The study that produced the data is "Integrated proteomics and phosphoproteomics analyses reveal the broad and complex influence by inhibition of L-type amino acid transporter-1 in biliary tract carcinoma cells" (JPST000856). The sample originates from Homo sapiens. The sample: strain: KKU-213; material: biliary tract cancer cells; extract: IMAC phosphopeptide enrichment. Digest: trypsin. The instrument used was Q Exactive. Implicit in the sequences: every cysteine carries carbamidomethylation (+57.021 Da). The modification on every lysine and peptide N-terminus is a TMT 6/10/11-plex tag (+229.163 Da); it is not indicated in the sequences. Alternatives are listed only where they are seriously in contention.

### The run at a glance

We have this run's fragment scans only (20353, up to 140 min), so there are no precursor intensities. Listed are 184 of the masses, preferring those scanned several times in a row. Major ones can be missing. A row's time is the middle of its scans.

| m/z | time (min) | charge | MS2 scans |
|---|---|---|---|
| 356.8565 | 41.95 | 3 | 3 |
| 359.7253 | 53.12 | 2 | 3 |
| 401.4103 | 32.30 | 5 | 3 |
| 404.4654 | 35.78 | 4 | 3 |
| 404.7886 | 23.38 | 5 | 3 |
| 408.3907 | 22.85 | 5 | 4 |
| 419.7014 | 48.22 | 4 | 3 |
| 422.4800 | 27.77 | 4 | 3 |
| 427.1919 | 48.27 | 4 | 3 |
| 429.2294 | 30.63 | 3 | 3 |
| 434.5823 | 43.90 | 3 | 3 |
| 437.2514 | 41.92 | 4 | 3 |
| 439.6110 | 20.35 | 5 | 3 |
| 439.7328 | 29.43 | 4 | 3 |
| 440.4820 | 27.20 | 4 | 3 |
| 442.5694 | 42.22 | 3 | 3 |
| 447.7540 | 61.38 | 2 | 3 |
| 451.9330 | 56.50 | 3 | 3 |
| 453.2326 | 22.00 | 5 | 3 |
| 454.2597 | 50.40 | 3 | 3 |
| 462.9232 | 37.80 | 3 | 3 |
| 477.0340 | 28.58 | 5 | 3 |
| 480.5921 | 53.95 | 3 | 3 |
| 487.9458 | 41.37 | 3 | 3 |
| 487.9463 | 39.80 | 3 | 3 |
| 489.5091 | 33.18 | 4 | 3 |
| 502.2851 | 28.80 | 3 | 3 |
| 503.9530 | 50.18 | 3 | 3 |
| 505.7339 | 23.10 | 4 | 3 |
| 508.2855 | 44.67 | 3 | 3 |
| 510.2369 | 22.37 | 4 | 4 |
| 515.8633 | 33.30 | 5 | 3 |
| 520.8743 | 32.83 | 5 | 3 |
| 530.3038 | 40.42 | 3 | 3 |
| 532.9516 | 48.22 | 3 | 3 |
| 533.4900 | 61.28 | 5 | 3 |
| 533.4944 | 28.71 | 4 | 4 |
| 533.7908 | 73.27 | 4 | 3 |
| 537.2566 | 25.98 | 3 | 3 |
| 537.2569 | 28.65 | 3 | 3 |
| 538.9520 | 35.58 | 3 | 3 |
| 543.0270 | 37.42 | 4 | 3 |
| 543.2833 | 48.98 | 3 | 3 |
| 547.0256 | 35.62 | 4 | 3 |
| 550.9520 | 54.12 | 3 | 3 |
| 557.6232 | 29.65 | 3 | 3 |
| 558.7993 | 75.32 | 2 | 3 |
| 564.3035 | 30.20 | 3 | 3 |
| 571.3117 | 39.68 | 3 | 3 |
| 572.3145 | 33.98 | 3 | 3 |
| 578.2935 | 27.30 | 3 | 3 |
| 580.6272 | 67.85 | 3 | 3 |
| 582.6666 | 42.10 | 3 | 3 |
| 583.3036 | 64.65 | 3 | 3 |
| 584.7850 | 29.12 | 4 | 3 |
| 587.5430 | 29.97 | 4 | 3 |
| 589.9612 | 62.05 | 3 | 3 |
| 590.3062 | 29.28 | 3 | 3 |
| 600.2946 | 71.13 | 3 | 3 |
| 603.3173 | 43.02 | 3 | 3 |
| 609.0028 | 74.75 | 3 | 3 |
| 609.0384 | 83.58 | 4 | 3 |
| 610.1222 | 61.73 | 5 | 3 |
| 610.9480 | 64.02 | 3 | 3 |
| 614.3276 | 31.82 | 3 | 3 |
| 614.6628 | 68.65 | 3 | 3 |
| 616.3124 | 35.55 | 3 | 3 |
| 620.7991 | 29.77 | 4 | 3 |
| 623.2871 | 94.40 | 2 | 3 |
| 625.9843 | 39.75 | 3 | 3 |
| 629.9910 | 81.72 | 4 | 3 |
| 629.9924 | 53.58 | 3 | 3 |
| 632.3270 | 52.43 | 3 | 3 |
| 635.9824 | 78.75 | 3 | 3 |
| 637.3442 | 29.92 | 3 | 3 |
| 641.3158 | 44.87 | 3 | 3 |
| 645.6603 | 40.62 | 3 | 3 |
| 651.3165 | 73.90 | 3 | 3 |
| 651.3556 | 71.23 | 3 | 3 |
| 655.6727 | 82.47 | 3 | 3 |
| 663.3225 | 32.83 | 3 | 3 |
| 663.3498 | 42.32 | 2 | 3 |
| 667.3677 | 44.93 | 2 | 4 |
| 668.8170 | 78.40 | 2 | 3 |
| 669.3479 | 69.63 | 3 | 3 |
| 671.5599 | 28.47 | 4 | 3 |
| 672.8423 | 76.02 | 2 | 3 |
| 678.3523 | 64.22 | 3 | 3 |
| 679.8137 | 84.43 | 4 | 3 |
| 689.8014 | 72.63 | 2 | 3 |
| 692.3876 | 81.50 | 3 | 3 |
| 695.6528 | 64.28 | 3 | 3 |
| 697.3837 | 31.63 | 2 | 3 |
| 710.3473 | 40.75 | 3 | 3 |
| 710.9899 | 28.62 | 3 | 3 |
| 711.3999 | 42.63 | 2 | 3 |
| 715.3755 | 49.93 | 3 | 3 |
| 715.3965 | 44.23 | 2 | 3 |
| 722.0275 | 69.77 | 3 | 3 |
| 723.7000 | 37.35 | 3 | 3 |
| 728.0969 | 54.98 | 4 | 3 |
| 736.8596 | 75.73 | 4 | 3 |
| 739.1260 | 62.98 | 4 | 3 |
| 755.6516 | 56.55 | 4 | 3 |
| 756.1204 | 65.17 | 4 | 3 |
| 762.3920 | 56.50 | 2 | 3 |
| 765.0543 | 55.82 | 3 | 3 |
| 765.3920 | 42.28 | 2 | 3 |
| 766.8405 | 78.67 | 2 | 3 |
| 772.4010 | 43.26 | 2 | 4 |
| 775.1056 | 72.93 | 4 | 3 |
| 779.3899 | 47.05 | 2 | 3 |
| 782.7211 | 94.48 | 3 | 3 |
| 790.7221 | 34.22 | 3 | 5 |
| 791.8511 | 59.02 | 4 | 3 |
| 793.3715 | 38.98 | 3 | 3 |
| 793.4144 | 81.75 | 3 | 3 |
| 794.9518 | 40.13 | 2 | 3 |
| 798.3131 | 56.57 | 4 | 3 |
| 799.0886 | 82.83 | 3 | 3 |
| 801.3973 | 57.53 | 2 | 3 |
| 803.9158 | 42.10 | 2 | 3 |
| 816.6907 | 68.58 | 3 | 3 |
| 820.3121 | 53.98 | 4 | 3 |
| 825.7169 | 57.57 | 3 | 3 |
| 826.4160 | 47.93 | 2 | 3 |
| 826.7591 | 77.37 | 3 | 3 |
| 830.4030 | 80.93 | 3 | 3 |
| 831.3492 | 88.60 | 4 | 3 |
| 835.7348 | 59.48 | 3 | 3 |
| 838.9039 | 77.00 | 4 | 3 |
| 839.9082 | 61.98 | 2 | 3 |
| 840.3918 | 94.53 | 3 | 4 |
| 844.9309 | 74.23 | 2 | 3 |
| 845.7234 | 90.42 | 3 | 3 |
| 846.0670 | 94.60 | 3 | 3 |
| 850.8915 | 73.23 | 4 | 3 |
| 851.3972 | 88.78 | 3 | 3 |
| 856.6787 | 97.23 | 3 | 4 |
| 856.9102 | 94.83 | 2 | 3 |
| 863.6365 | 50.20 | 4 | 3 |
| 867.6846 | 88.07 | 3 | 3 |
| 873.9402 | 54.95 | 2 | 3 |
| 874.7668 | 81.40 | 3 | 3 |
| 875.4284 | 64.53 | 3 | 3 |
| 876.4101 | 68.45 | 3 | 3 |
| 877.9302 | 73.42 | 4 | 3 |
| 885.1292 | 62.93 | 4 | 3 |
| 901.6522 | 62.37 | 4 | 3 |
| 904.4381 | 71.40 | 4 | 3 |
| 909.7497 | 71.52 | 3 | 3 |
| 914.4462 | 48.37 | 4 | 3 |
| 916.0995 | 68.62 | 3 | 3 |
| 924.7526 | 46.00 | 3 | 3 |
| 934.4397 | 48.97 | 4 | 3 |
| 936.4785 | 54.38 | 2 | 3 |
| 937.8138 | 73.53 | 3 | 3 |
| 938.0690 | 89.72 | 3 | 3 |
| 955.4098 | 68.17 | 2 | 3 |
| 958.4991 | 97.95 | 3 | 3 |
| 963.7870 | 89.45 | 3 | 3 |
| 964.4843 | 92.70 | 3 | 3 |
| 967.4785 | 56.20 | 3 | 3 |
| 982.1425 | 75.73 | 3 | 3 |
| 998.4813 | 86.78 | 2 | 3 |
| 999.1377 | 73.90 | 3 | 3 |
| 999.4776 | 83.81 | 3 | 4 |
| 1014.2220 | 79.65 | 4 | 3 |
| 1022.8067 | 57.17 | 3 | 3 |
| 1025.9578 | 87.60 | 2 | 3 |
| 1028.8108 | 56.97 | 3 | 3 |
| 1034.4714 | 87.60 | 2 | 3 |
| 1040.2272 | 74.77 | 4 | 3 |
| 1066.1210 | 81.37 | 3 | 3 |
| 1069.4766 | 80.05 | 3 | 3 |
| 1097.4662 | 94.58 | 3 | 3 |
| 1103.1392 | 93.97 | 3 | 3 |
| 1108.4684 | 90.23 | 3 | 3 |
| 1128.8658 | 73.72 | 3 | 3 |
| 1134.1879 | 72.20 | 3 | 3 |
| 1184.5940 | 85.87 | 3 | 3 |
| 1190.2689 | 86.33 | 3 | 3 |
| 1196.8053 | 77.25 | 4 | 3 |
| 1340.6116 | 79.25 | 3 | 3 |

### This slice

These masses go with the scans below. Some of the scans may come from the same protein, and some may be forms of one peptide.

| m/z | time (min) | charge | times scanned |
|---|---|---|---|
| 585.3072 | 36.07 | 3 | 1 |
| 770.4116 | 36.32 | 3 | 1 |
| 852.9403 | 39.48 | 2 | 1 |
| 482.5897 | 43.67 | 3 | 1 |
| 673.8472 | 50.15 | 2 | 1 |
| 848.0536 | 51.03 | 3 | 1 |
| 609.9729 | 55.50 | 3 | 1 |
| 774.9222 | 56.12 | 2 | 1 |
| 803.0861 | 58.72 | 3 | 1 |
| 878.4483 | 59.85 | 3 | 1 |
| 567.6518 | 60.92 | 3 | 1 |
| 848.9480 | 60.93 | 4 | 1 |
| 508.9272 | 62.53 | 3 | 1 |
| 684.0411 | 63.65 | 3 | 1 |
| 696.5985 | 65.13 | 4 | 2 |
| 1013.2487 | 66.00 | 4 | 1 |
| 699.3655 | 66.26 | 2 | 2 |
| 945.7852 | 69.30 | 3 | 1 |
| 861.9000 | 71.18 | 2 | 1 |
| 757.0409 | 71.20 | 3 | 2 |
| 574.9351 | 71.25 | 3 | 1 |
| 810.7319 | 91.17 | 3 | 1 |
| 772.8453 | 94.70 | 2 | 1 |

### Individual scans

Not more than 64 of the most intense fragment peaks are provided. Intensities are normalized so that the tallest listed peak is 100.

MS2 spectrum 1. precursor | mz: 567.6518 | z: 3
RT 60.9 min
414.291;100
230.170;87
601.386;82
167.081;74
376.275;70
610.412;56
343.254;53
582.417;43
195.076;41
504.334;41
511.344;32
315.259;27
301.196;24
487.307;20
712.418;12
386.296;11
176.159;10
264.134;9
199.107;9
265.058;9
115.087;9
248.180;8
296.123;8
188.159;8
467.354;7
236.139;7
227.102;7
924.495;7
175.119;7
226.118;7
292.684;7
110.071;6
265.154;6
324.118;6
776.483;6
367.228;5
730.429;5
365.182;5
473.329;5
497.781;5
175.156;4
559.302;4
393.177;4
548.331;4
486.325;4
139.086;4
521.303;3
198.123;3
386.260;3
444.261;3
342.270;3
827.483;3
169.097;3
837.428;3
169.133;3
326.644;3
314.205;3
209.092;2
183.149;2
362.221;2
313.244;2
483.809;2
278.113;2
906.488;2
Interpretation: LAPVPS[Phospho]PEPQK
How sure: 0.99
Source protein: Chromosome alignment-maintaining phosphoprotein 1 (CHAMP1, Q96JM3)
Identified fragments: [(169.10, "internal-AP"), (198.12, "internal-PQ-CO"), (199.11, "internal-PE-CO"), (209.09, "internal-PE-H2O"), (226.12, "internal-PQ"), (227.10, "internal-PE"), (230.17, "whole tag"), (265.06, "internal-PS[Phospho]"), (292.68, "y(3)-NH3++"), (301.20, "y(3)++"), (315.26, "a(1)"), (343.25, "b(1)"), (376.28, "y(1)"), (386.30, "a(2)"), (414.29, "b(2)"), (486.33, "y(2)-H2O"), (487.31, "y(2)-NH3"), (504.33, "y(2)"), (511.34, "b(3)"), (582.42, "a(4)"), (601.39, "y(3)"), (610.41, "b(4)"), (712.42, "y(4)-H2O"), (730.43, "y(4)"), (776.48, "b(6)-H3PO4"), (827.48, "y(5)")]

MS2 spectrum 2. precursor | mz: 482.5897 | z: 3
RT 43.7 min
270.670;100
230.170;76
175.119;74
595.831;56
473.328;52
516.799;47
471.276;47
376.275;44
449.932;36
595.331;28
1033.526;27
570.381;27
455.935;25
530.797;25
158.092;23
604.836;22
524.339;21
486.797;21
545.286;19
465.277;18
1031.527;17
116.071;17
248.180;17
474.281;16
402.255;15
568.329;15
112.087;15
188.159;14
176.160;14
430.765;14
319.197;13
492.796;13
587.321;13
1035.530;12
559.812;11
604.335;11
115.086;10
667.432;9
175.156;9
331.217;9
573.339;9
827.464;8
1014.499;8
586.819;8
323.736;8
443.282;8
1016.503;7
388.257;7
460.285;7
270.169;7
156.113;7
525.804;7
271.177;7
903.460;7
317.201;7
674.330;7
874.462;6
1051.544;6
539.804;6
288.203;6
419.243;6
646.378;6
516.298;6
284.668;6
Interpretation: SKEGS[Phospho]MLR
How sure: 0.99
Source protein: Golgi-specific brefeldin A-resistance guanine nucleotide exchange factor 1 (GBF1, Q92538)
Identified fragments: [(112.09, "imm R-NH3"), (158.09, "y(1)-NH3"), (175.12, "y(1)"), (230.17, "whole tag"), (271.18, "y(2)-NH3"), (288.20, "y(2)"), (317.20, "b(1)"), (402.26, "b(3)++"), (419.24, "y(3)"), (430.77, "b(4)++"), (449.93, "p-H3PO4+++"), (465.28, "b(5)-H3PO4++"), (516.30, "y(7)-H3PO4++"), (530.80, "b(6)-H3PO4++"), (545.29, "y(5)-H3PO4"), (674.33, "y(6)-H3PO4")]

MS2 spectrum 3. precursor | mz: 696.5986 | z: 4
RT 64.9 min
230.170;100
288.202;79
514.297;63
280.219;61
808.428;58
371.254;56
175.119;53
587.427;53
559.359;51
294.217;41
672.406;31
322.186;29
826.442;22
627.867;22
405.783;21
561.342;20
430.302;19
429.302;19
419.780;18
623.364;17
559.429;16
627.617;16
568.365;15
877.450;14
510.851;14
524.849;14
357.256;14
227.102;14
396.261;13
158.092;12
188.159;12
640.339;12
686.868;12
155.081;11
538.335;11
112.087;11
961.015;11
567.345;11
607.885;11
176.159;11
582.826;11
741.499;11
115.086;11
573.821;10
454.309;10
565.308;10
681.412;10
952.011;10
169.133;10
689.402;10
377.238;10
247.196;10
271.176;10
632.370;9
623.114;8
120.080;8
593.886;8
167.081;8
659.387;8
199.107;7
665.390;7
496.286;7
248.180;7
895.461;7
Interpretation: KPGPPLS[Phospho]PEIRS[Phospho]PAGS[Phospho]PELR
How sure: 0.85
Not ruled out: anything else (confidence 0.15)
Source protein: Chromosome alignment-maintaining phosphoprotein 1 (CHAMP1, Q96JM3)
Identified fragments: [(112.09, "imm R-NH3"), (155.08, "internal-PG"), (158.09, "y(1)-NH3"), (175.12, "y(1)"), (199.11, "internal-PE-CO"), (227.10, "internal-PE"), (230.17, "whole tag"), (271.18, "y(2)-NH3"), (288.20, "y(2)"), (294.22, "b(1)++"), (371.25, "b(3)++"), (419.78, "b(4)++"), (496.29, "y(4)-H2O"), (514.30, "y(4)"), (524.85, "b(6)++"), (559.36, "b(7)-H3PO4++"), (559.43, "a(1)"), (587.43, "b(1)"), (607.89, "b(8)-H3PO4++"), (640.34, "y(6)-H3PO4"), (672.41, "b(9)-H3PO4++"), (741.50, "b(3)"), (808.43, "y(8)-H3PO4")]

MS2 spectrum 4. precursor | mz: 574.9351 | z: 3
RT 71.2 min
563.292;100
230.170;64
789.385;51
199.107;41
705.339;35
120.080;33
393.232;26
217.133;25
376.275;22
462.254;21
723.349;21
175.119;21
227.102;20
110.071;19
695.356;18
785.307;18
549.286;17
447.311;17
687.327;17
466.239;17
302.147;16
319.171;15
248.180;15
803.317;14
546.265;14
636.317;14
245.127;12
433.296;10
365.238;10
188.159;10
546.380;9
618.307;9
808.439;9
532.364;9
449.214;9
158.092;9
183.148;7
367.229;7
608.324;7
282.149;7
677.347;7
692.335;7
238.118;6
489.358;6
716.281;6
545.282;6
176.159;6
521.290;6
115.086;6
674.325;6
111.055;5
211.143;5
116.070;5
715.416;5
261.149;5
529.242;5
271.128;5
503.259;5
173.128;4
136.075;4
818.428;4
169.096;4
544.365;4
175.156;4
Interpretation: YS[Phospho]SSSIPEPFGSR
How sure: 0.80
Not ruled out: YSS[Phospho]SSIPEPFGSR (confidence 0.15)
Source protein: RelA-associated inhibitor (PPP1R13L, Q8WUF5)
Identified fragments under the best match: [(120.08, "imm F"), (136.08, "imm Y"), (158.09, "y(1)-NH3"), (175.12, "y(1)"), (183.15, "internal-IP-CO"), (199.11, "internal-PE-CO"), (211.14, "internal-IP"), (217.13, "internal-PF-CO"), (227.10, "internal-PE"), (230.17, "whole tag"), (245.13, "internal-PF"), (282.15, "y(5)++"), (302.15, "y(3)-NH3"), (319.17, "y(3)"), (365.24, "a(1)"), (393.23, "b(1)"), (449.21, "y(4)-NH3"), (462.25, "b(2)-H3PO4"), (466.24, "y(4)"), (545.28, "y(5)-H2O"), (546.27, "y(5)-NH3"), (549.29, "b(3)-H3PO4"), (563.29, "y(5)"), (636.32, "b(4)-H3PO4"), (674.33, "y(6)-H2O"), (692.34, "y(6)"), (716.28, "b(4)-H2O"), (723.35, "b(5)-H3PO4"), (789.39, "y(7)"), (803.32, "b(5)-H2O")]

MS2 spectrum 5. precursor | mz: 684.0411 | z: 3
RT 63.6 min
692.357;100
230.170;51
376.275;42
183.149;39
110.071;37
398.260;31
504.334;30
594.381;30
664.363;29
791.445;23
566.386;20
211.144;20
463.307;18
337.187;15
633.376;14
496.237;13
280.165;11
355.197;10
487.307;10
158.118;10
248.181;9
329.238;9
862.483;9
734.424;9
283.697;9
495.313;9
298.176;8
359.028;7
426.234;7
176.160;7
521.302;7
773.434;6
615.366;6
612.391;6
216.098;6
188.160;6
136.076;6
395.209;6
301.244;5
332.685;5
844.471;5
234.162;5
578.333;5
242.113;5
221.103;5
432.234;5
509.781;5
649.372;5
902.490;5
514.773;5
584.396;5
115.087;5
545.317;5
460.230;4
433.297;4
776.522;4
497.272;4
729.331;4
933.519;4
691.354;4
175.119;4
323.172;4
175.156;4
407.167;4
Interpretation: VS[Phospho]PVPLSGAAAGTEQK
How sure: 0.99
Source protein: Zinc finger protein 462 (ZNF462, Q96JM2)
Identified fragments: [(183.15, "internal-PL-CO"), (211.14, "internal-PL"), (216.10, "internal-SGA"), (230.17, "whole tag"), (280.17, "internal-PLS-H2O"), (298.18, "internal-PLS"), (301.24, "a(1)"), (329.24, "b(1)"), (355.20, "internal-PLSG"), (376.28, "y(1)"), (398.26, "b(2)-H3PO4"), (426.23, "internal-PLSGA"), (487.31, "y(2)-NH3"), (495.31, "b(3)-H3PO4"), (496.24, "b(2)"), (497.27, "internal-PLSGAA"), (504.33, "y(2)"), (594.38, "b(4)-H3PO4"), (615.37, "y(3)-H2O"), (633.38, "y(3)"), (664.36, "a(4)"), (692.36, "b(4)"), (734.42, "y(4)"), (773.43, "y(5)-H2O"), (791.45, "y(5)"), (844.47, "y(6)-H2O"), (862.48, "y(6)"), (902.49, "b(6)"), (933.52, "y(7)")]

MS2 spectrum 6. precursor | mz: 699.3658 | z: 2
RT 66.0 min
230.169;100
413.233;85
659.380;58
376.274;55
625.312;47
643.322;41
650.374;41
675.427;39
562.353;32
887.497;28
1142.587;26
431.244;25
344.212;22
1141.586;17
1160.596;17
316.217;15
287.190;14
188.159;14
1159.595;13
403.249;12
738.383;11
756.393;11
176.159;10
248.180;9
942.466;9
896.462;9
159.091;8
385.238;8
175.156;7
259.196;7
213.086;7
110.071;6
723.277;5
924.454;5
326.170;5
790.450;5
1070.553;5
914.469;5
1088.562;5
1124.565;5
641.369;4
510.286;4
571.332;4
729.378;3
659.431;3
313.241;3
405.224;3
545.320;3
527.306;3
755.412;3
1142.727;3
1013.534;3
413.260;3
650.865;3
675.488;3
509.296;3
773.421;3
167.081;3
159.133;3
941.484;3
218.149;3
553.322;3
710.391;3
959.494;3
Interpretation: GGS[Phospho]PDLWK
How sure: 0.99
Source protein: Chromosome alignment-maintaining phosphoprotein 1 (CHAMP1, Q96JM3)
Identified fragments: [(159.09, "imm W"), (213.09, "internal-PD"), (230.17, "whole tag"), (259.20, "a(1)"), (287.19, "b(1)"), (316.22, "a(2)"), (326.17, "internal-PDL"), (344.21, "b(2)"), (376.27, "y(1)"), (413.23, "b(3)-H3PO4"), (510.29, "b(4)-H3PO4"), (562.35, "y(2)"), (625.31, "b(5)-H3PO4"), (650.37, "p-H3PO4++")]

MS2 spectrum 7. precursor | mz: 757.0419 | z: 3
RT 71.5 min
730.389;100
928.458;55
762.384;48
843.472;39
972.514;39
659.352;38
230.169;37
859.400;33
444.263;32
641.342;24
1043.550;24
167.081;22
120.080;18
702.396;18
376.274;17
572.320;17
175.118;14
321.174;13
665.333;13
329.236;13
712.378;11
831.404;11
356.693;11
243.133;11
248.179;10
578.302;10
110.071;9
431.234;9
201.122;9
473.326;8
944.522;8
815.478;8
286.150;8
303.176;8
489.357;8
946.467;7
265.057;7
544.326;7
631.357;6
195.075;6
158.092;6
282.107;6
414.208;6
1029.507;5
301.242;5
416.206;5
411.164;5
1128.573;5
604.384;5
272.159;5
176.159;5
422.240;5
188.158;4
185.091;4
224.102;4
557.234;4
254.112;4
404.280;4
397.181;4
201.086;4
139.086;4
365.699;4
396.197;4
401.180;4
Interpretation: VN[Deamidated]QS[Phospho]ALEAVTPSPSFQQR
How sure: 0.90
Source protein: DCC-interacting protein 13-alpha (APPL1, Q9UKG1)
Identified fragments: [(120.08, "imm F"), (158.09, "y(1)-NH3"), (167.08, "internal-PS-H2O"), (175.12, "y(1)"), (185.09, "internal-PS"), (201.09, "internal-EA"), (201.12, "internal-VT"), (230.17, "whole tag"), (243.13, "internal-LE"), (272.16, "internal-AVT"), (286.15, "y(2)-NH3"), (301.24, "a(1)"), (303.18, "y(2)"), (329.24, "b(1)"), (414.21, "y(3)-NH3"), (416.21, "y(7)-H2O++"), (431.23, "y(3)"), (444.26, "b(2)"), (544.33, "a(3)"), (572.32, "b(3)"), (578.30, "y(4)"), (641.34, "b(4)-H3PO4"), (665.33, "y(5)"), (712.38, "b(5)-H3PO4"), (762.38, "y(6)"), (831.40, "y(7)-H2O"), (928.46, "y(8)-H2O"), (946.47, "y(8)"), (1029.51, "y(9)-H2O"), (1128.57, "y(10)-H2O")]

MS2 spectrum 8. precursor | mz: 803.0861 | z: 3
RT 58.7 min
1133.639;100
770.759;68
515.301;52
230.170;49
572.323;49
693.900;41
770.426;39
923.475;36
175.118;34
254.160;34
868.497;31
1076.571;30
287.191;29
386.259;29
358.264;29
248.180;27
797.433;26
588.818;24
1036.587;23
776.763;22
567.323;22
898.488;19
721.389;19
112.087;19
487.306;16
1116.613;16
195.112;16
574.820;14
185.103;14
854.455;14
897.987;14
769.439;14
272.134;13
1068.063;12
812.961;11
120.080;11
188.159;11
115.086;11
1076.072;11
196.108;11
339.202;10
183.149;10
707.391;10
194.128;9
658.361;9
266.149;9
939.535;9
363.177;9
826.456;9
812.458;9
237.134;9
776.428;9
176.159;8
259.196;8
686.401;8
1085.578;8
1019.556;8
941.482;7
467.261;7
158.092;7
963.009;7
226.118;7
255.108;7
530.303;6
Interpretation: GVEGPQGS[Phospho]PRPPAPIQQLNR
How sure: 0.99
Source protein: Zinc finger protein 462 (ZNF462, Q96JM2)
Identified fragments: [(112.09, "imm R-NH3"), (158.09, "y(1)-NH3"), (175.12, "y(1)"), (195.11, "internal-PP"), (226.12, "internal-PQ"), (230.17, "whole tag"), (254.16, "internal-PR"), (259.20, "a(1)"), (266.15, "internal-PPA"), (272.13, "y(2)-NH3"), (287.19, "b(1)"), (339.20, "internal-PIQ"), (358.26, "a(2)"), (386.26, "b(2)"), (467.26, "internal-PIQQ"), (487.31, "a(3)"), (515.30, "b(3)"), (530.30, "y(4)"), (567.32, "y(10)++"), (572.32, "b(4)"), (588.82, "b(10)-H3PO4++"), (658.36, "y(5)"), (693.90, "y(12)++"), (721.39, "b(13)-H3PO4++"), (769.44, "a(6)"), (770.43, "p-H3PO4+++"), (770.76, "p-H3PO4+++ M+1"), (797.43, "b(6)"), (826.46, "b(15)-H3PO4++"), (854.46, "b(7)"), (868.50, "y(7)"), (897.99, "y(17)-H3PO4++"), (898.49, "y(17)-H3PO4++ M+1"), (923.48, "b(8)-H3PO4"), (939.54, "y(8)"), (1019.56, "y(9)-NH3"), (1036.59, "y(9)"), (1116.61, "y(10)-NH3"), (1133.64, "y(10)")]

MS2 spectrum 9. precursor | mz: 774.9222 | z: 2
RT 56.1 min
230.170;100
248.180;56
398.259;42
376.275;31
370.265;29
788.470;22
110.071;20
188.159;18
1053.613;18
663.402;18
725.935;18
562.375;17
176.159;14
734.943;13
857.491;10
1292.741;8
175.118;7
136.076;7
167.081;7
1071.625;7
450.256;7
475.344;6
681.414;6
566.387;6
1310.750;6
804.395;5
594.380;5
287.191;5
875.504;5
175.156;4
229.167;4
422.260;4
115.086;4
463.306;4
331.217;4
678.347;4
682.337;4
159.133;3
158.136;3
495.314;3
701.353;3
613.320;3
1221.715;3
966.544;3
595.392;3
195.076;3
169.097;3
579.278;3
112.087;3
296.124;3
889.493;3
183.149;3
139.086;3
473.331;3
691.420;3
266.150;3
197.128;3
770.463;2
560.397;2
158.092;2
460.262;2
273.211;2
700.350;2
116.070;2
Interpretation: PAPVS[Phospho]PESVK
How sure: 0.99
Source protein: Chromosome alignment-maintaining phosphoprotein 1 (CHAMP1, Q96JM3)
Identified fragments: [(230.17, "whole tag"), (370.27, "a(2)"), (376.28, "y(1)"), (398.26, "b(2)"), (475.34, "y(2)"), (495.31, "b(3)"), (562.38, "y(3)"), (566.39, "a(4)"), (594.38, "b(4)"), (663.40, "b(5)-H3PO4"), (691.42, "y(4)"), (725.94, "p-H3PO4++"), (770.46, "y(5)-H2O"), (788.47, "y(5)"), (857.49, "y(6)-H3PO4"), (889.49, "b(7)-H3PO4"), (1053.61, "y(8)-H3PO4")]

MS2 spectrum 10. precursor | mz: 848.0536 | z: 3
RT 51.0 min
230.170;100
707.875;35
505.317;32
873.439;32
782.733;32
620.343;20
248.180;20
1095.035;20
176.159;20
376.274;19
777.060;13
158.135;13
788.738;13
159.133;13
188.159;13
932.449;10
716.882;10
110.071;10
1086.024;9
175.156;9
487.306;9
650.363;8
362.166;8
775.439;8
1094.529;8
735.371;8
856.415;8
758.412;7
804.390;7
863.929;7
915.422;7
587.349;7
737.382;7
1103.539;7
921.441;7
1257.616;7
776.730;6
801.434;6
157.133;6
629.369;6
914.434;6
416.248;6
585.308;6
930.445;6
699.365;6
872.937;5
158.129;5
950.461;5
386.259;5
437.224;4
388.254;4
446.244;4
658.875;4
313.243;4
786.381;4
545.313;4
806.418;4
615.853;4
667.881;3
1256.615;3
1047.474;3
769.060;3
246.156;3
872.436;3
Interpretation: WGREDKS[Phospho]DQS[Phospho]DDEK
How sure: 0.99
Source protein: RNA polymerase-associated protein LEO1 (LEO1, Q8WVC0)
Identified fragments: [(230.17, "whole tag"), (376.27, "y(1)"), (388.25, "a(1)"), (416.25, "b(1)"), (437.22, "b(5)++"), (487.31, "y(2)-H2O"), (505.32, "y(2)"), (615.85, "b(6)++"), (620.34, "y(3)"), (629.37, "b(3)"), (650.36, "b(7)-H3PO4++"), (707.88, "b(8)-H3PO4++"), (735.37, "y(4)"), (758.41, "b(4)"), (804.39, "y(5)-H3PO4"), (856.42, "b(5)-NH3"), (873.44, "b(5)"), (932.45, "y(6)-H3PO4"), (1047.47, "y(7)-H3PO4")]

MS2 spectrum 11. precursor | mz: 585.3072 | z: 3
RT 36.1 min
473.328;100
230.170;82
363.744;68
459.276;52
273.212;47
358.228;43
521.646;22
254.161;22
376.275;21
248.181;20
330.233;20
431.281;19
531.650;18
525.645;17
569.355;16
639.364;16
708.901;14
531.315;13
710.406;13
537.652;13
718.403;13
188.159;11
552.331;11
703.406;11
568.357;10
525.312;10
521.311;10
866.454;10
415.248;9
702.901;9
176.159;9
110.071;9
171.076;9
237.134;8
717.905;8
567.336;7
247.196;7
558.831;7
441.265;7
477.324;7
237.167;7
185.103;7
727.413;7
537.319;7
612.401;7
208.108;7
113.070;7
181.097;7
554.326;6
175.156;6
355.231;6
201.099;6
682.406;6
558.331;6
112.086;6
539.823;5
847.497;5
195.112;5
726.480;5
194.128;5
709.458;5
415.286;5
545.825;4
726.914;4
Interpretation: QTPM[Oxidation]ASS[Phospho]PRPK
How sure: 0.85
Not ruled out: QTPM[Oxidation]AS[Phospho]SPRPK (confidence 0.15)
Source protein: Heterochromatin protein 1-binding protein 3 (HP1BP3, Q5SSJ5)
Identified fragments under the best match: [(112.09, "imm R-NH3"), (230.17, "whole tag"), (237.17, "y(2)++"), (330.23, "a(1)"), (355.23, "y(4)-NH3++"), (358.23, "b(1)"), (363.74, "y(4)++"), (376.28, "y(1)"), (431.28, "a(2)"), (441.27, "b(2)-H2O"), (459.28, "b(2)"), (473.33, "y(2)"), (612.40, "y(3)-NH3"), (639.36, "b(4)-CH4SO"), (709.46, "y(4)-NH3"), (710.41, "b(5)-CH4SO"), (726.48, "y(4)")]

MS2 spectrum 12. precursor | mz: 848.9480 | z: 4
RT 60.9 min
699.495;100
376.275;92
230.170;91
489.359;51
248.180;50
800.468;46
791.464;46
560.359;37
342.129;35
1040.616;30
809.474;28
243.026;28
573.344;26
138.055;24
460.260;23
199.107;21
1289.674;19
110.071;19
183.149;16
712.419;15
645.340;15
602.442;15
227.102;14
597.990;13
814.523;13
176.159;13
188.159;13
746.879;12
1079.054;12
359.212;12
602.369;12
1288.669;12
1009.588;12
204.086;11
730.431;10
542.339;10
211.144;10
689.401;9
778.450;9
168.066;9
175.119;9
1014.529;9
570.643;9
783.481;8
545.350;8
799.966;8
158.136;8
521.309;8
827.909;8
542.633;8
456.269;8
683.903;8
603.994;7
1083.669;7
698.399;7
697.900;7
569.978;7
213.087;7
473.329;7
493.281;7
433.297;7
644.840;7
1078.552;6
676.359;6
Interpretation: RKVS[Phospho]GDSSHTETTAEEVPEDPLLK
How sure: 0.85
Not ruled out: anything else (confidence 0.15)
Source protein: BCL-6 corepressor (BCOR, Q6W2J9)
Identified fragments: [(110.07, "imm H"), (230.17, "whole tag"), (342.13, "internal-PED"), (376.28, "y(1)"), (489.36, "y(2)"), (542.34, "b(6)-H3PO4++"), (602.44, "y(3)"), (697.90, "b(9)-H3PO4++"), (698.40, "b(9)-H3PO4++ M+1"), (699.50, "y(4)"), (746.88, "b(9)++"), (814.52, "y(5)"), (1009.59, "b(4)"), (1040.62, "y(7)"), (1078.55, "b(16)-H3PO4++"), (1079.05, "b(16)-H3PO4++ M+1"), (1083.67, "b(6)-H3PO4")]

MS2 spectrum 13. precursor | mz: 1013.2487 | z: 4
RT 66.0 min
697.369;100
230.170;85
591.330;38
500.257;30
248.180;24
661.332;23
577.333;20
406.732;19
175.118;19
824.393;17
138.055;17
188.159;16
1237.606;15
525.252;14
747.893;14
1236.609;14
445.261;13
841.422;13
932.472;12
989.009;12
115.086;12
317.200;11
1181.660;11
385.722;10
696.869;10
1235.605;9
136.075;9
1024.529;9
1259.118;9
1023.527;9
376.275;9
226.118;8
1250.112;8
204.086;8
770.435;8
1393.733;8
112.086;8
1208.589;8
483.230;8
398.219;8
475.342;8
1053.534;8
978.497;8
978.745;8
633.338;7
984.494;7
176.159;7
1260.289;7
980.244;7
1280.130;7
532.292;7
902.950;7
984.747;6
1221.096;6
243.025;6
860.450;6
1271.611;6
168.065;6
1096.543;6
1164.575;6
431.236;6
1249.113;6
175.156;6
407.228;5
Interpretation: SQSEYKPDTPQSGLEYSGIQELEDRRS[Phospho]QQR
How sure: 0.95
Source protein: Serine/threonine-protein kinase N2 (PKN2, Q16513)
Identified fragments: [(112.09, "imm R-NH3"), (136.08, "imm Y"), (175.12, "y(1)"), (226.12, "internal-PQ"), (230.17, "whole tag"), (317.20, "b(1)"), (406.73, "y(6)-H3PO4++"), (431.24, "y(3)"), (445.26, "b(2)"), (500.26, "y(4)-H3PO4"), (532.29, "b(3)"), (591.33, "b(6)++"), (633.34, "a(4)"), (661.33, "b(4)"), (697.37, "b(8)++"), (747.89, "b(9)++"), (824.39, "b(5)"), (860.45, "b(11)++"), (932.47, "b(13)++"), (989.01, "b(14)++"), (1053.53, "b(15)++"), (1181.66, "b(6)"), (1280.13, "y(22)-H3PO4++"), (1393.73, "b(8)")]

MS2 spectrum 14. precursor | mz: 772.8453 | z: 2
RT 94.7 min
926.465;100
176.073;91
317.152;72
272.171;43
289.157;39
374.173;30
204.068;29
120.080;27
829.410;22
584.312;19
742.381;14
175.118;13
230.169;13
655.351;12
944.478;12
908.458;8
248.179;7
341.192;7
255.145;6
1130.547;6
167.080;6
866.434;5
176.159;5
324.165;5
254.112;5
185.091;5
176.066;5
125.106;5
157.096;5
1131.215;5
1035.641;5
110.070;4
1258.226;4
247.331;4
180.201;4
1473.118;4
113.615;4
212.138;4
Interpretation: unknown

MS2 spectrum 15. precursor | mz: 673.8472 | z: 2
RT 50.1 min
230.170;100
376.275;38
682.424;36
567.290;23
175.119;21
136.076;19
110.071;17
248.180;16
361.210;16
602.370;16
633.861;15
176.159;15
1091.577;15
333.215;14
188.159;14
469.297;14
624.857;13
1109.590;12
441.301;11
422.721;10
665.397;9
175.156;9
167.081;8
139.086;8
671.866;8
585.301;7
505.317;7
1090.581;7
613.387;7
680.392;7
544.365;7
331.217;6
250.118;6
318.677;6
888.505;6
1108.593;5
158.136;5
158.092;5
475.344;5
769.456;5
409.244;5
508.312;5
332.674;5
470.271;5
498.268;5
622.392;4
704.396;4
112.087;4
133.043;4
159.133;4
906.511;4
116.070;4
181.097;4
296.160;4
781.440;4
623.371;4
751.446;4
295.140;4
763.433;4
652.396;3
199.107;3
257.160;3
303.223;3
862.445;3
Interpretation: MHS[Phospho]PPTIVR
How sure: 0.99
Source protein: Microtubule-associated serine/threonine-protein kinase 4 (MAST4, O15021)
Identified fragments: [(110.07, "imm H"), (112.09, "imm R-NH3"), (158.09, "y(1)-NH3"), (175.12, "y(1)"), (230.17, "whole tag"), (257.16, "y(2)-NH3"), (296.16, "internal-PPT"), (332.67, "b(4)-H3PO4++"), (333.22, "a(1)"), (361.21, "b(1)"), (409.24, "internal-PPTI"), (470.27, "a(2)"), (498.27, "b(2)"), (508.31, "internal-PPTIV"), (567.29, "b(3)-H3PO4"), (624.86, "p-H3PO4++"), (665.40, "y(6)-NH3"), (682.42, "y(6)"), (751.45, "y(7)-H3PO4"), (862.45, "b(6)-H3PO4"), (888.51, "y(8)-H3PO4")]

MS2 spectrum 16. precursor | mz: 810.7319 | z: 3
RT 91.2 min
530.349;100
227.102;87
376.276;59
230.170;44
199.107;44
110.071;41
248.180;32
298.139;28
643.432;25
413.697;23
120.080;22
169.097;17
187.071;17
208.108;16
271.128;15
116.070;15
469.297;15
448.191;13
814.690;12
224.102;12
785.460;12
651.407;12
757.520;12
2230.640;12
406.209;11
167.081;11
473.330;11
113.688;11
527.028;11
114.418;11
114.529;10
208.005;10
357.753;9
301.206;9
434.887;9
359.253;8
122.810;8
Interpretation: no confident match

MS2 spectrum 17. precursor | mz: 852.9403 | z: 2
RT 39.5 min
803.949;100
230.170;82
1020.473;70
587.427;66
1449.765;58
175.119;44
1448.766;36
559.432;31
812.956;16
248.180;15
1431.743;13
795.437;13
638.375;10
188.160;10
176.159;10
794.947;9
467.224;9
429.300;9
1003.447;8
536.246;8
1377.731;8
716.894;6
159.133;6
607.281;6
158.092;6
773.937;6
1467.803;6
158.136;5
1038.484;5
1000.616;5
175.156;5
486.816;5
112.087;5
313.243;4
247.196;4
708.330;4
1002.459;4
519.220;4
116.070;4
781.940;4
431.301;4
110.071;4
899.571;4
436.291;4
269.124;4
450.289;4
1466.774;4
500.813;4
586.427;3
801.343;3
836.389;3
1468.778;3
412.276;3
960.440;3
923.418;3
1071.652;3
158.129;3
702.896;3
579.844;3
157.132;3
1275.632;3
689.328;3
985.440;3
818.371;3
Interpretation: KPSQTAS[Phospho]YER
How sure: 0.99
Source protein: RelA-associated inhibitor (PPP1R13L, Q8WUF5)
Identified fragments: [(112.09, "imm R-NH3"), (158.09, "y(1)-NH3"), (175.12, "y(1)"), (230.17, "whole tag"), (467.22, "y(3)"), (500.81, "b(5)++"), (536.25, "y(4)-H3PO4"), (559.43, "a(1)"), (587.43, "b(1)"), (607.28, "y(5)-H3PO4"), (708.33, "y(6)-H3PO4"), (716.89, "b(9)-H3PO4++"), (803.95, "p-H3PO4++"), (836.39, "y(7)-H3PO4"), (899.57, "b(4)"), (923.42, "y(8)-H3PO4"), (1000.62, "b(5)"), (1020.47, "y(9)-H3PO4"), (1071.65, "b(6)")]

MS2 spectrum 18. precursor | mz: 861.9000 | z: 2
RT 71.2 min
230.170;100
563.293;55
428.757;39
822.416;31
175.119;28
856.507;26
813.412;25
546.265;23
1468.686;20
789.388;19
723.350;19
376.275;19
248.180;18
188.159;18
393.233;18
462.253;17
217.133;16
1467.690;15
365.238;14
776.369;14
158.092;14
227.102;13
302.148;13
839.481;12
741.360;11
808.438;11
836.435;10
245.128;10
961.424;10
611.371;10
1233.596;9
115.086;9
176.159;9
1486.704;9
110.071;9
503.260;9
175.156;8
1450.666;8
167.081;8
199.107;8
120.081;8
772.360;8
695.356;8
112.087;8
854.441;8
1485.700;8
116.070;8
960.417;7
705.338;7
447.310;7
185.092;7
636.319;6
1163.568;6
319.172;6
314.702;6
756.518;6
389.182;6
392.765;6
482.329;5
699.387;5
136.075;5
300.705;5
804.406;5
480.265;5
Interpretation: YS[Phospho]SSSIPEPFGSR
How sure: 0.50
Not ruled out: YSSS[Phospho]SIPEPFGSR (confidence 0.20); YSS[Phospho]SSIPEPFGSR (confidence 0.15); YSSSS[Phospho]IPEPFGSR (confidence 0.10)
Source protein: RelA-associated inhibitor (PPP1R13L, Q8WUF5)
Identified fragments under the best match: [(112.09, "imm R-NH3"), (120.08, "imm F"), (136.08, "imm Y"), (158.09, "y(1)-NH3"), (175.12, "y(1)"), (230.17, "whole tag"), (245.13, "y(2)-NH3"), (302.15, "y(3)-NH3"), (319.17, "y(3)"), (365.24, "a(1)"), (389.18, "internal-PFGS"), (393.23, "b(1)"), (462.25, "b(2)-H3PO4"), (546.27, "y(5)-NH3"), (563.29, "y(5)"), (636.32, "b(4)-H3PO4"), (723.35, "b(5)-H3PO4"), (772.36, "y(7)-NH3"), (789.39, "y(7)"), (836.44, "b(6)-H3PO4"), (1163.57, "y(11)")]

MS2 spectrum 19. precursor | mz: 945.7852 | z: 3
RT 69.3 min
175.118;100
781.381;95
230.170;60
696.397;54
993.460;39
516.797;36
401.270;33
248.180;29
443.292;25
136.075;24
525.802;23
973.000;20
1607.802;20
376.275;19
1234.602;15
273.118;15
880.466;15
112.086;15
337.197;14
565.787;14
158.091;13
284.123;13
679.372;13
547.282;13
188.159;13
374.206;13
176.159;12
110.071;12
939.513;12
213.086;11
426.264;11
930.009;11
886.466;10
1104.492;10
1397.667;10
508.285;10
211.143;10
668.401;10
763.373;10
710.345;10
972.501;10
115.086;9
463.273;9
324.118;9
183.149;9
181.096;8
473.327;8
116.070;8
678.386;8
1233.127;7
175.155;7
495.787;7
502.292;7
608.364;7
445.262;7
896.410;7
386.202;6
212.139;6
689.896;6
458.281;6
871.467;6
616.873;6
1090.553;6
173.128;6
Interpretation: GRPSS[Phospho]PRT[Phospho]PLYLQPDAYGSLDR
How sure: 0.90
Not ruled out: GRPS[Phospho]SPRT[Phospho]PLYLQPDAYGSLDR (confidence 0.05)
Source protein: RelA-associated inhibitor (PPP1R13L, Q8WUF5)
Identified fragments under the best match: [(112.09, "imm R-NH3"), (136.08, "imm Y"), (158.09, "y(1)-NH3"), (175.12, "y(1)"), (183.15, "internal-PL-CO"), (211.14, "internal-PL"), (213.09, "internal-PD"), (230.17, "whole tag"), (273.12, "y(2)-NH3"), (284.12, "internal-PDA"), (374.21, "internal-PLY"), (386.20, "y(3)-NH3"), (426.26, "b(2)-NH3"), (443.29, "b(2)"), (547.28, "y(5)"), (565.79, "b(8)-H3PO4++"), (696.40, "b(5)-H3PO4"), (710.35, "y(6)"), (763.37, "y(7)-H2O"), (781.38, "y(7)"), (896.41, "y(8)"), (972.50, "y(17)-H3PO4++"), (973.00, "y(17)-H3PO4++ M+1"), (993.46, "y(9)"), (1104.49, "y(10)-NH3"), (1234.60, "y(11)"), (1397.67, "y(12)"), (1607.80, "y(14)")]

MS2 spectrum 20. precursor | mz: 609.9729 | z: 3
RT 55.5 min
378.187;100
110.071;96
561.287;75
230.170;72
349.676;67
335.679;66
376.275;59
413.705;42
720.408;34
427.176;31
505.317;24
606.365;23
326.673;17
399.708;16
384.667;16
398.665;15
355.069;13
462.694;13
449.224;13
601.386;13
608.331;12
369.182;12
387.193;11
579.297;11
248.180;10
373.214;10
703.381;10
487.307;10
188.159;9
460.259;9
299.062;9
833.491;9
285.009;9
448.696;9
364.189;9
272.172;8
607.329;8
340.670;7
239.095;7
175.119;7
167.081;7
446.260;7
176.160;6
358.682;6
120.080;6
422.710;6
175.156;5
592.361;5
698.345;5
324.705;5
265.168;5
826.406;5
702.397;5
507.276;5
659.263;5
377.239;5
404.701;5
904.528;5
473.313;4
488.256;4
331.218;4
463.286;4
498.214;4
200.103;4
Interpretation: FS[Phospho]DHGAALNTEK
How sure: 0.99
Source protein: Zinc finger protein 462 (ZNF462, Q96JM2)
Identified fragments: [(110.07, "imm H"), (120.08, "imm F"), (200.10, "internal-GAA"), (230.17, "whole tag"), (349.68, "b(4)-H3PO4++"), (376.28, "y(1)"), (377.24, "b(1)"), (378.19, "b(5)-H3PO4++"), (398.67, "b(4)++"), (413.71, "b(6)-H3PO4++"), (427.18, "b(5)++"), (446.26, "b(2)-H3PO4"), (449.22, "b(7)-H3PO4++"), (462.69, "b(6)++"), (487.31, "y(2)-H2O"), (498.21, "b(7)++"), (505.32, "y(2)"), (561.29, "b(3)-H3PO4"), (606.37, "y(3)"), (659.26, "b(3)"), (698.35, "b(4)-H3PO4"), (702.40, "y(4)-H2O"), (703.38, "y(4)-NH3"), (720.41, "y(4)"), (826.41, "b(6)-H3PO4"), (833.49, "y(5)"), (904.53, "y(6)")]

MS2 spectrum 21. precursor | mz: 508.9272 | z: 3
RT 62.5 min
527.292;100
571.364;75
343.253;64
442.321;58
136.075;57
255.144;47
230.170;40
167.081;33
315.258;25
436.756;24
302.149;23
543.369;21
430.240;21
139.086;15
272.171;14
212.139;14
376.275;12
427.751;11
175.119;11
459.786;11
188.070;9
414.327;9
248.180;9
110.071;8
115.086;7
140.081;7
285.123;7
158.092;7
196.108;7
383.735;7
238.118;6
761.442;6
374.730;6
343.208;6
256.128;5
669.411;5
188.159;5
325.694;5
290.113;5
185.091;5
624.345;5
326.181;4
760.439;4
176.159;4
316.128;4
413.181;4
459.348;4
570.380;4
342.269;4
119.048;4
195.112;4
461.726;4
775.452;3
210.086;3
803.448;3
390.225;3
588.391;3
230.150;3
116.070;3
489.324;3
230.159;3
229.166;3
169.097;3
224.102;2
Interpretation: IVEYS[Phospho]PPSAPR
How sure: 0.98
Source protein: Isoform 2 of Bromodomain-containing protein 1 (BRD1, O95696-2) (or a close relative)
Identified fragments: [(136.08, "imm Y"), (158.09, "y(1)-NH3"), (167.08, "internal-PS-H2O"), (169.10, "internal-AP"), (175.12, "y(1)"), (185.09, "internal-PS"), (195.11, "internal-PP"), (230.17, "whole tag"), (238.12, "internal-PSA-H2O"), (255.14, "y(2)-NH3"), (256.13, "internal-PSA"), (272.17, "y(2)"), (315.26, "a(1)"), (326.18, "y(3)-NH3"), (343.21, "y(3)"), (343.25, "b(1)"), (414.33, "a(2)"), (430.24, "y(4)"), (442.32, "b(2)"), (527.29, "y(5)"), (543.37, "a(3)"), (571.36, "b(3)"), (624.35, "y(6)"), (803.45, "b(5)-H3PO4")]

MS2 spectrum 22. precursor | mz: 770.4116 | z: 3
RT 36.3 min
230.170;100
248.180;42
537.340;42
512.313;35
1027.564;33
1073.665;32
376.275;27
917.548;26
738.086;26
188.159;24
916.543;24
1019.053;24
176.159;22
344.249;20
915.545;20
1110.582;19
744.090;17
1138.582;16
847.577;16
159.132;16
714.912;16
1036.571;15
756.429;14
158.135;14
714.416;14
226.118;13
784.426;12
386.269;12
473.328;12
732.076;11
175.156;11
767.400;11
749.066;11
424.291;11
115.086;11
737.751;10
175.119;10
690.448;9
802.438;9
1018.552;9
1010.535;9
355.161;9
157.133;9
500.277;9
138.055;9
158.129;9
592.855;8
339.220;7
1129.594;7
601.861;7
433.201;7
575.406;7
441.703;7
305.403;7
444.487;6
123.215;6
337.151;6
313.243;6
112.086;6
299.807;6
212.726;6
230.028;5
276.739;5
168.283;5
Interpretation: RGS[Phospho]GSQPQEPENKK
How sure: 0.60
Not ruled out: RGSGS[Phospho]QPQEPENKK (confidence 0.35)
Source protein: Nuclear autoantigen Sp-100 (SP100, P23497)
Identified fragments under the best match: [(112.09, "imm R-NH3"), (230.17, "whole tag"), (337.15, "internal-PQE-H2O"), (355.16, "internal-PQE"), (376.28, "y(1)"), (386.27, "b(1)"), (424.29, "y(3)++"), (441.70, "b(6)++"), (512.31, "b(3)-H3PO4"), (537.34, "y(5)++"), (592.86, "y(6)-H2O++"), (601.86, "y(6)++"), (714.42, "y(8)++"), (714.91, "y(8)++ M+1"), (737.75, "p-H3PO4+++"), (738.09, "p-H3PO4+++ M+1"), (784.43, "b(6)-H3PO4"), (847.58, "y(3)"), (1073.67, "y(5)"), (1138.58, "b(9)-H3PO4")]

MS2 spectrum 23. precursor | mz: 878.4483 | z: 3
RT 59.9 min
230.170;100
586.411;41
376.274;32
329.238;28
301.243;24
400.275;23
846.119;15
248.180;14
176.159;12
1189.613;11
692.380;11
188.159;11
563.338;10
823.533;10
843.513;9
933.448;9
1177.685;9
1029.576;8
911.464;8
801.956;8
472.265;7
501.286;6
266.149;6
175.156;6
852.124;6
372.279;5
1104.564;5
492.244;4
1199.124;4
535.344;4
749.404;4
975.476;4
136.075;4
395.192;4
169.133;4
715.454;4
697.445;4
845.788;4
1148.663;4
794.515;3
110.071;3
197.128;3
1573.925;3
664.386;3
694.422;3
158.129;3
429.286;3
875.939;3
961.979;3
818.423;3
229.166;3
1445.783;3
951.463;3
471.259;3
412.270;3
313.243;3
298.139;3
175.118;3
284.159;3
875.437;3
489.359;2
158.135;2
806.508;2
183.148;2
Interpretation: VAYEGS[Phospho]DSEKGEGAEPLK
How sure: 0.70
Not ruled out: VAYEGSDS[Phospho]EKGEGAEPLK (confidence 0.25)
Source protein: Endonuclease III-like protein 1 (NTHL1, P78549)
Identified fragments under the best match: [(136.08, "imm Y"), (230.17, "whole tag"), (298.14, "internal-AEP"), (301.24, "a(1)"), (329.24, "b(1)"), (372.28, "a(2)"), (376.27, "y(1)"), (400.28, "b(2)"), (489.36, "y(2)"), (535.34, "a(3)"), (563.34, "b(3)"), (586.41, "y(3)"), (664.39, "a(4)"), (692.38, "b(4)"), (697.45, "y(4)-H2O"), (715.45, "y(4)"), (749.40, "b(5)"), (801.96, "y(11)++"), (818.42, "b(6)-H3PO4"), (843.51, "y(6)"), (845.79, "p-H3PO4+++"), (875.44, "b(13)-H3PO4++"), (875.94, "b(13)-H3PO4++ M+1"), (933.45, "b(7)-H3PO4"), (975.48, "b(15)-H3PO4++"), (1029.58, "y(8)")]

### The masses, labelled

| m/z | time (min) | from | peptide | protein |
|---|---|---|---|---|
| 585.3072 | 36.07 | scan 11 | QTPM[Oxidation]ASS[Phospho]PRPK (site uncertain) | HP1BP3 |
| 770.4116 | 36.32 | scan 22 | RGS[Phospho]GSQPQEPENKK (site uncertain) | SP100 |
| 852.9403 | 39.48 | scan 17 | KPSQTAS[Phospho]YER | PPP1R13L |
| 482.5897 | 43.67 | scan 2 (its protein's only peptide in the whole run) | SKEGS[Phospho]MLR | GBF1 (rests on one peptide) |
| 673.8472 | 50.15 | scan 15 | MHS[Phospho]PPTIVR | MAST4 |
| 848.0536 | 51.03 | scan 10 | WGREDKS[Phospho]DQS[Phospho]DDEK | LEO1 |
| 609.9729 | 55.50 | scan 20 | FS[Phospho]DHGAALNTEK | ZNF462 |
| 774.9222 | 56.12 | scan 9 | PAPVS[Phospho]PESVK | CHAMP1 |
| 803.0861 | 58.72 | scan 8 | GVEGPQGS[Phospho]PRPPAPIQQLNR | ZNF462 |
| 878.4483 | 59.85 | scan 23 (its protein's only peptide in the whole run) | VAYEGS[Phospho]DSEKGEGAEPLK (site uncertain) | NTHL1 (rests on one peptide) |
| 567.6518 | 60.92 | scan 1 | LAPVPS[Phospho]PEPQK | CHAMP1 |
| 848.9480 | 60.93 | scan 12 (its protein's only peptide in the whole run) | RKVS[Phospho]GDSSHTETTAEEVPEDPLLK | BCOR (rests on one peptide) |
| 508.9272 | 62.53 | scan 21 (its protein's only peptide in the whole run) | IVEYS[Phospho]PPSAPR | BRD1 (or a close relative) (rests on one peptide) |
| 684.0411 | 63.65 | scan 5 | VS[Phospho]PVPLSGAAAGTEQK | ZNF462 |
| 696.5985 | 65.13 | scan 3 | KPGPPLS[Phospho]PEIRS[Phospho]PAGS[Phospho]PELR | CHAMP1 |
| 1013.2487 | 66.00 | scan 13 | SQSEYKPDTPQSGLEYSGIQELEDRRS[Phospho]QQR | PKN2 |
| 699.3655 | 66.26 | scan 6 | GGS[Phospho]PDLWK | CHAMP1 |
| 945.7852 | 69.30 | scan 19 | GRPSS[Phospho]PRT[Phospho]PLYLQPDAYGSLDR (site uncertain) | PPP1R13L |
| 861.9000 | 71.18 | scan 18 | YS[Phospho]SSSIPEPFGSR (site uncertain) | PPP1R13L |
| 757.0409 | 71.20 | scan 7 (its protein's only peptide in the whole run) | VN[Deamidated]QS[Phospho]ALEAVTPSPSFQQR | APPL1 (rests on one peptide) |
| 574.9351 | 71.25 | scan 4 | YS[Phospho]SSSIPEPFGSR (site uncertain) | PPP1R13L |
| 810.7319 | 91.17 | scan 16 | unknown | - |
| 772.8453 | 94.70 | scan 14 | unknown | - |

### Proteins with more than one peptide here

- Scans 1, 3, 6 and 9: 4 peptides of Chromosome alignment-maintaining phosphoprotein 1 (CHAMP1, Q96JM3). These scans cover residues 199-219, 421-440 and 474-481 of its 812 residues.
- Scans 4, 17, 18 and 19: 3 peptides of RelA-associated inhibitor (PPP1R13L, Q8WUF5). These scans cover residues 70-82, 116-137 and 262-271 of its 828 residues.
- Scans 5, 8 and 20: 3 peptides of Zinc finger protein 462 (ZNF462, Q96JM2). These scans cover residues 1159-1178, 2171-2186 and 2401-2412 of its 2506 residues.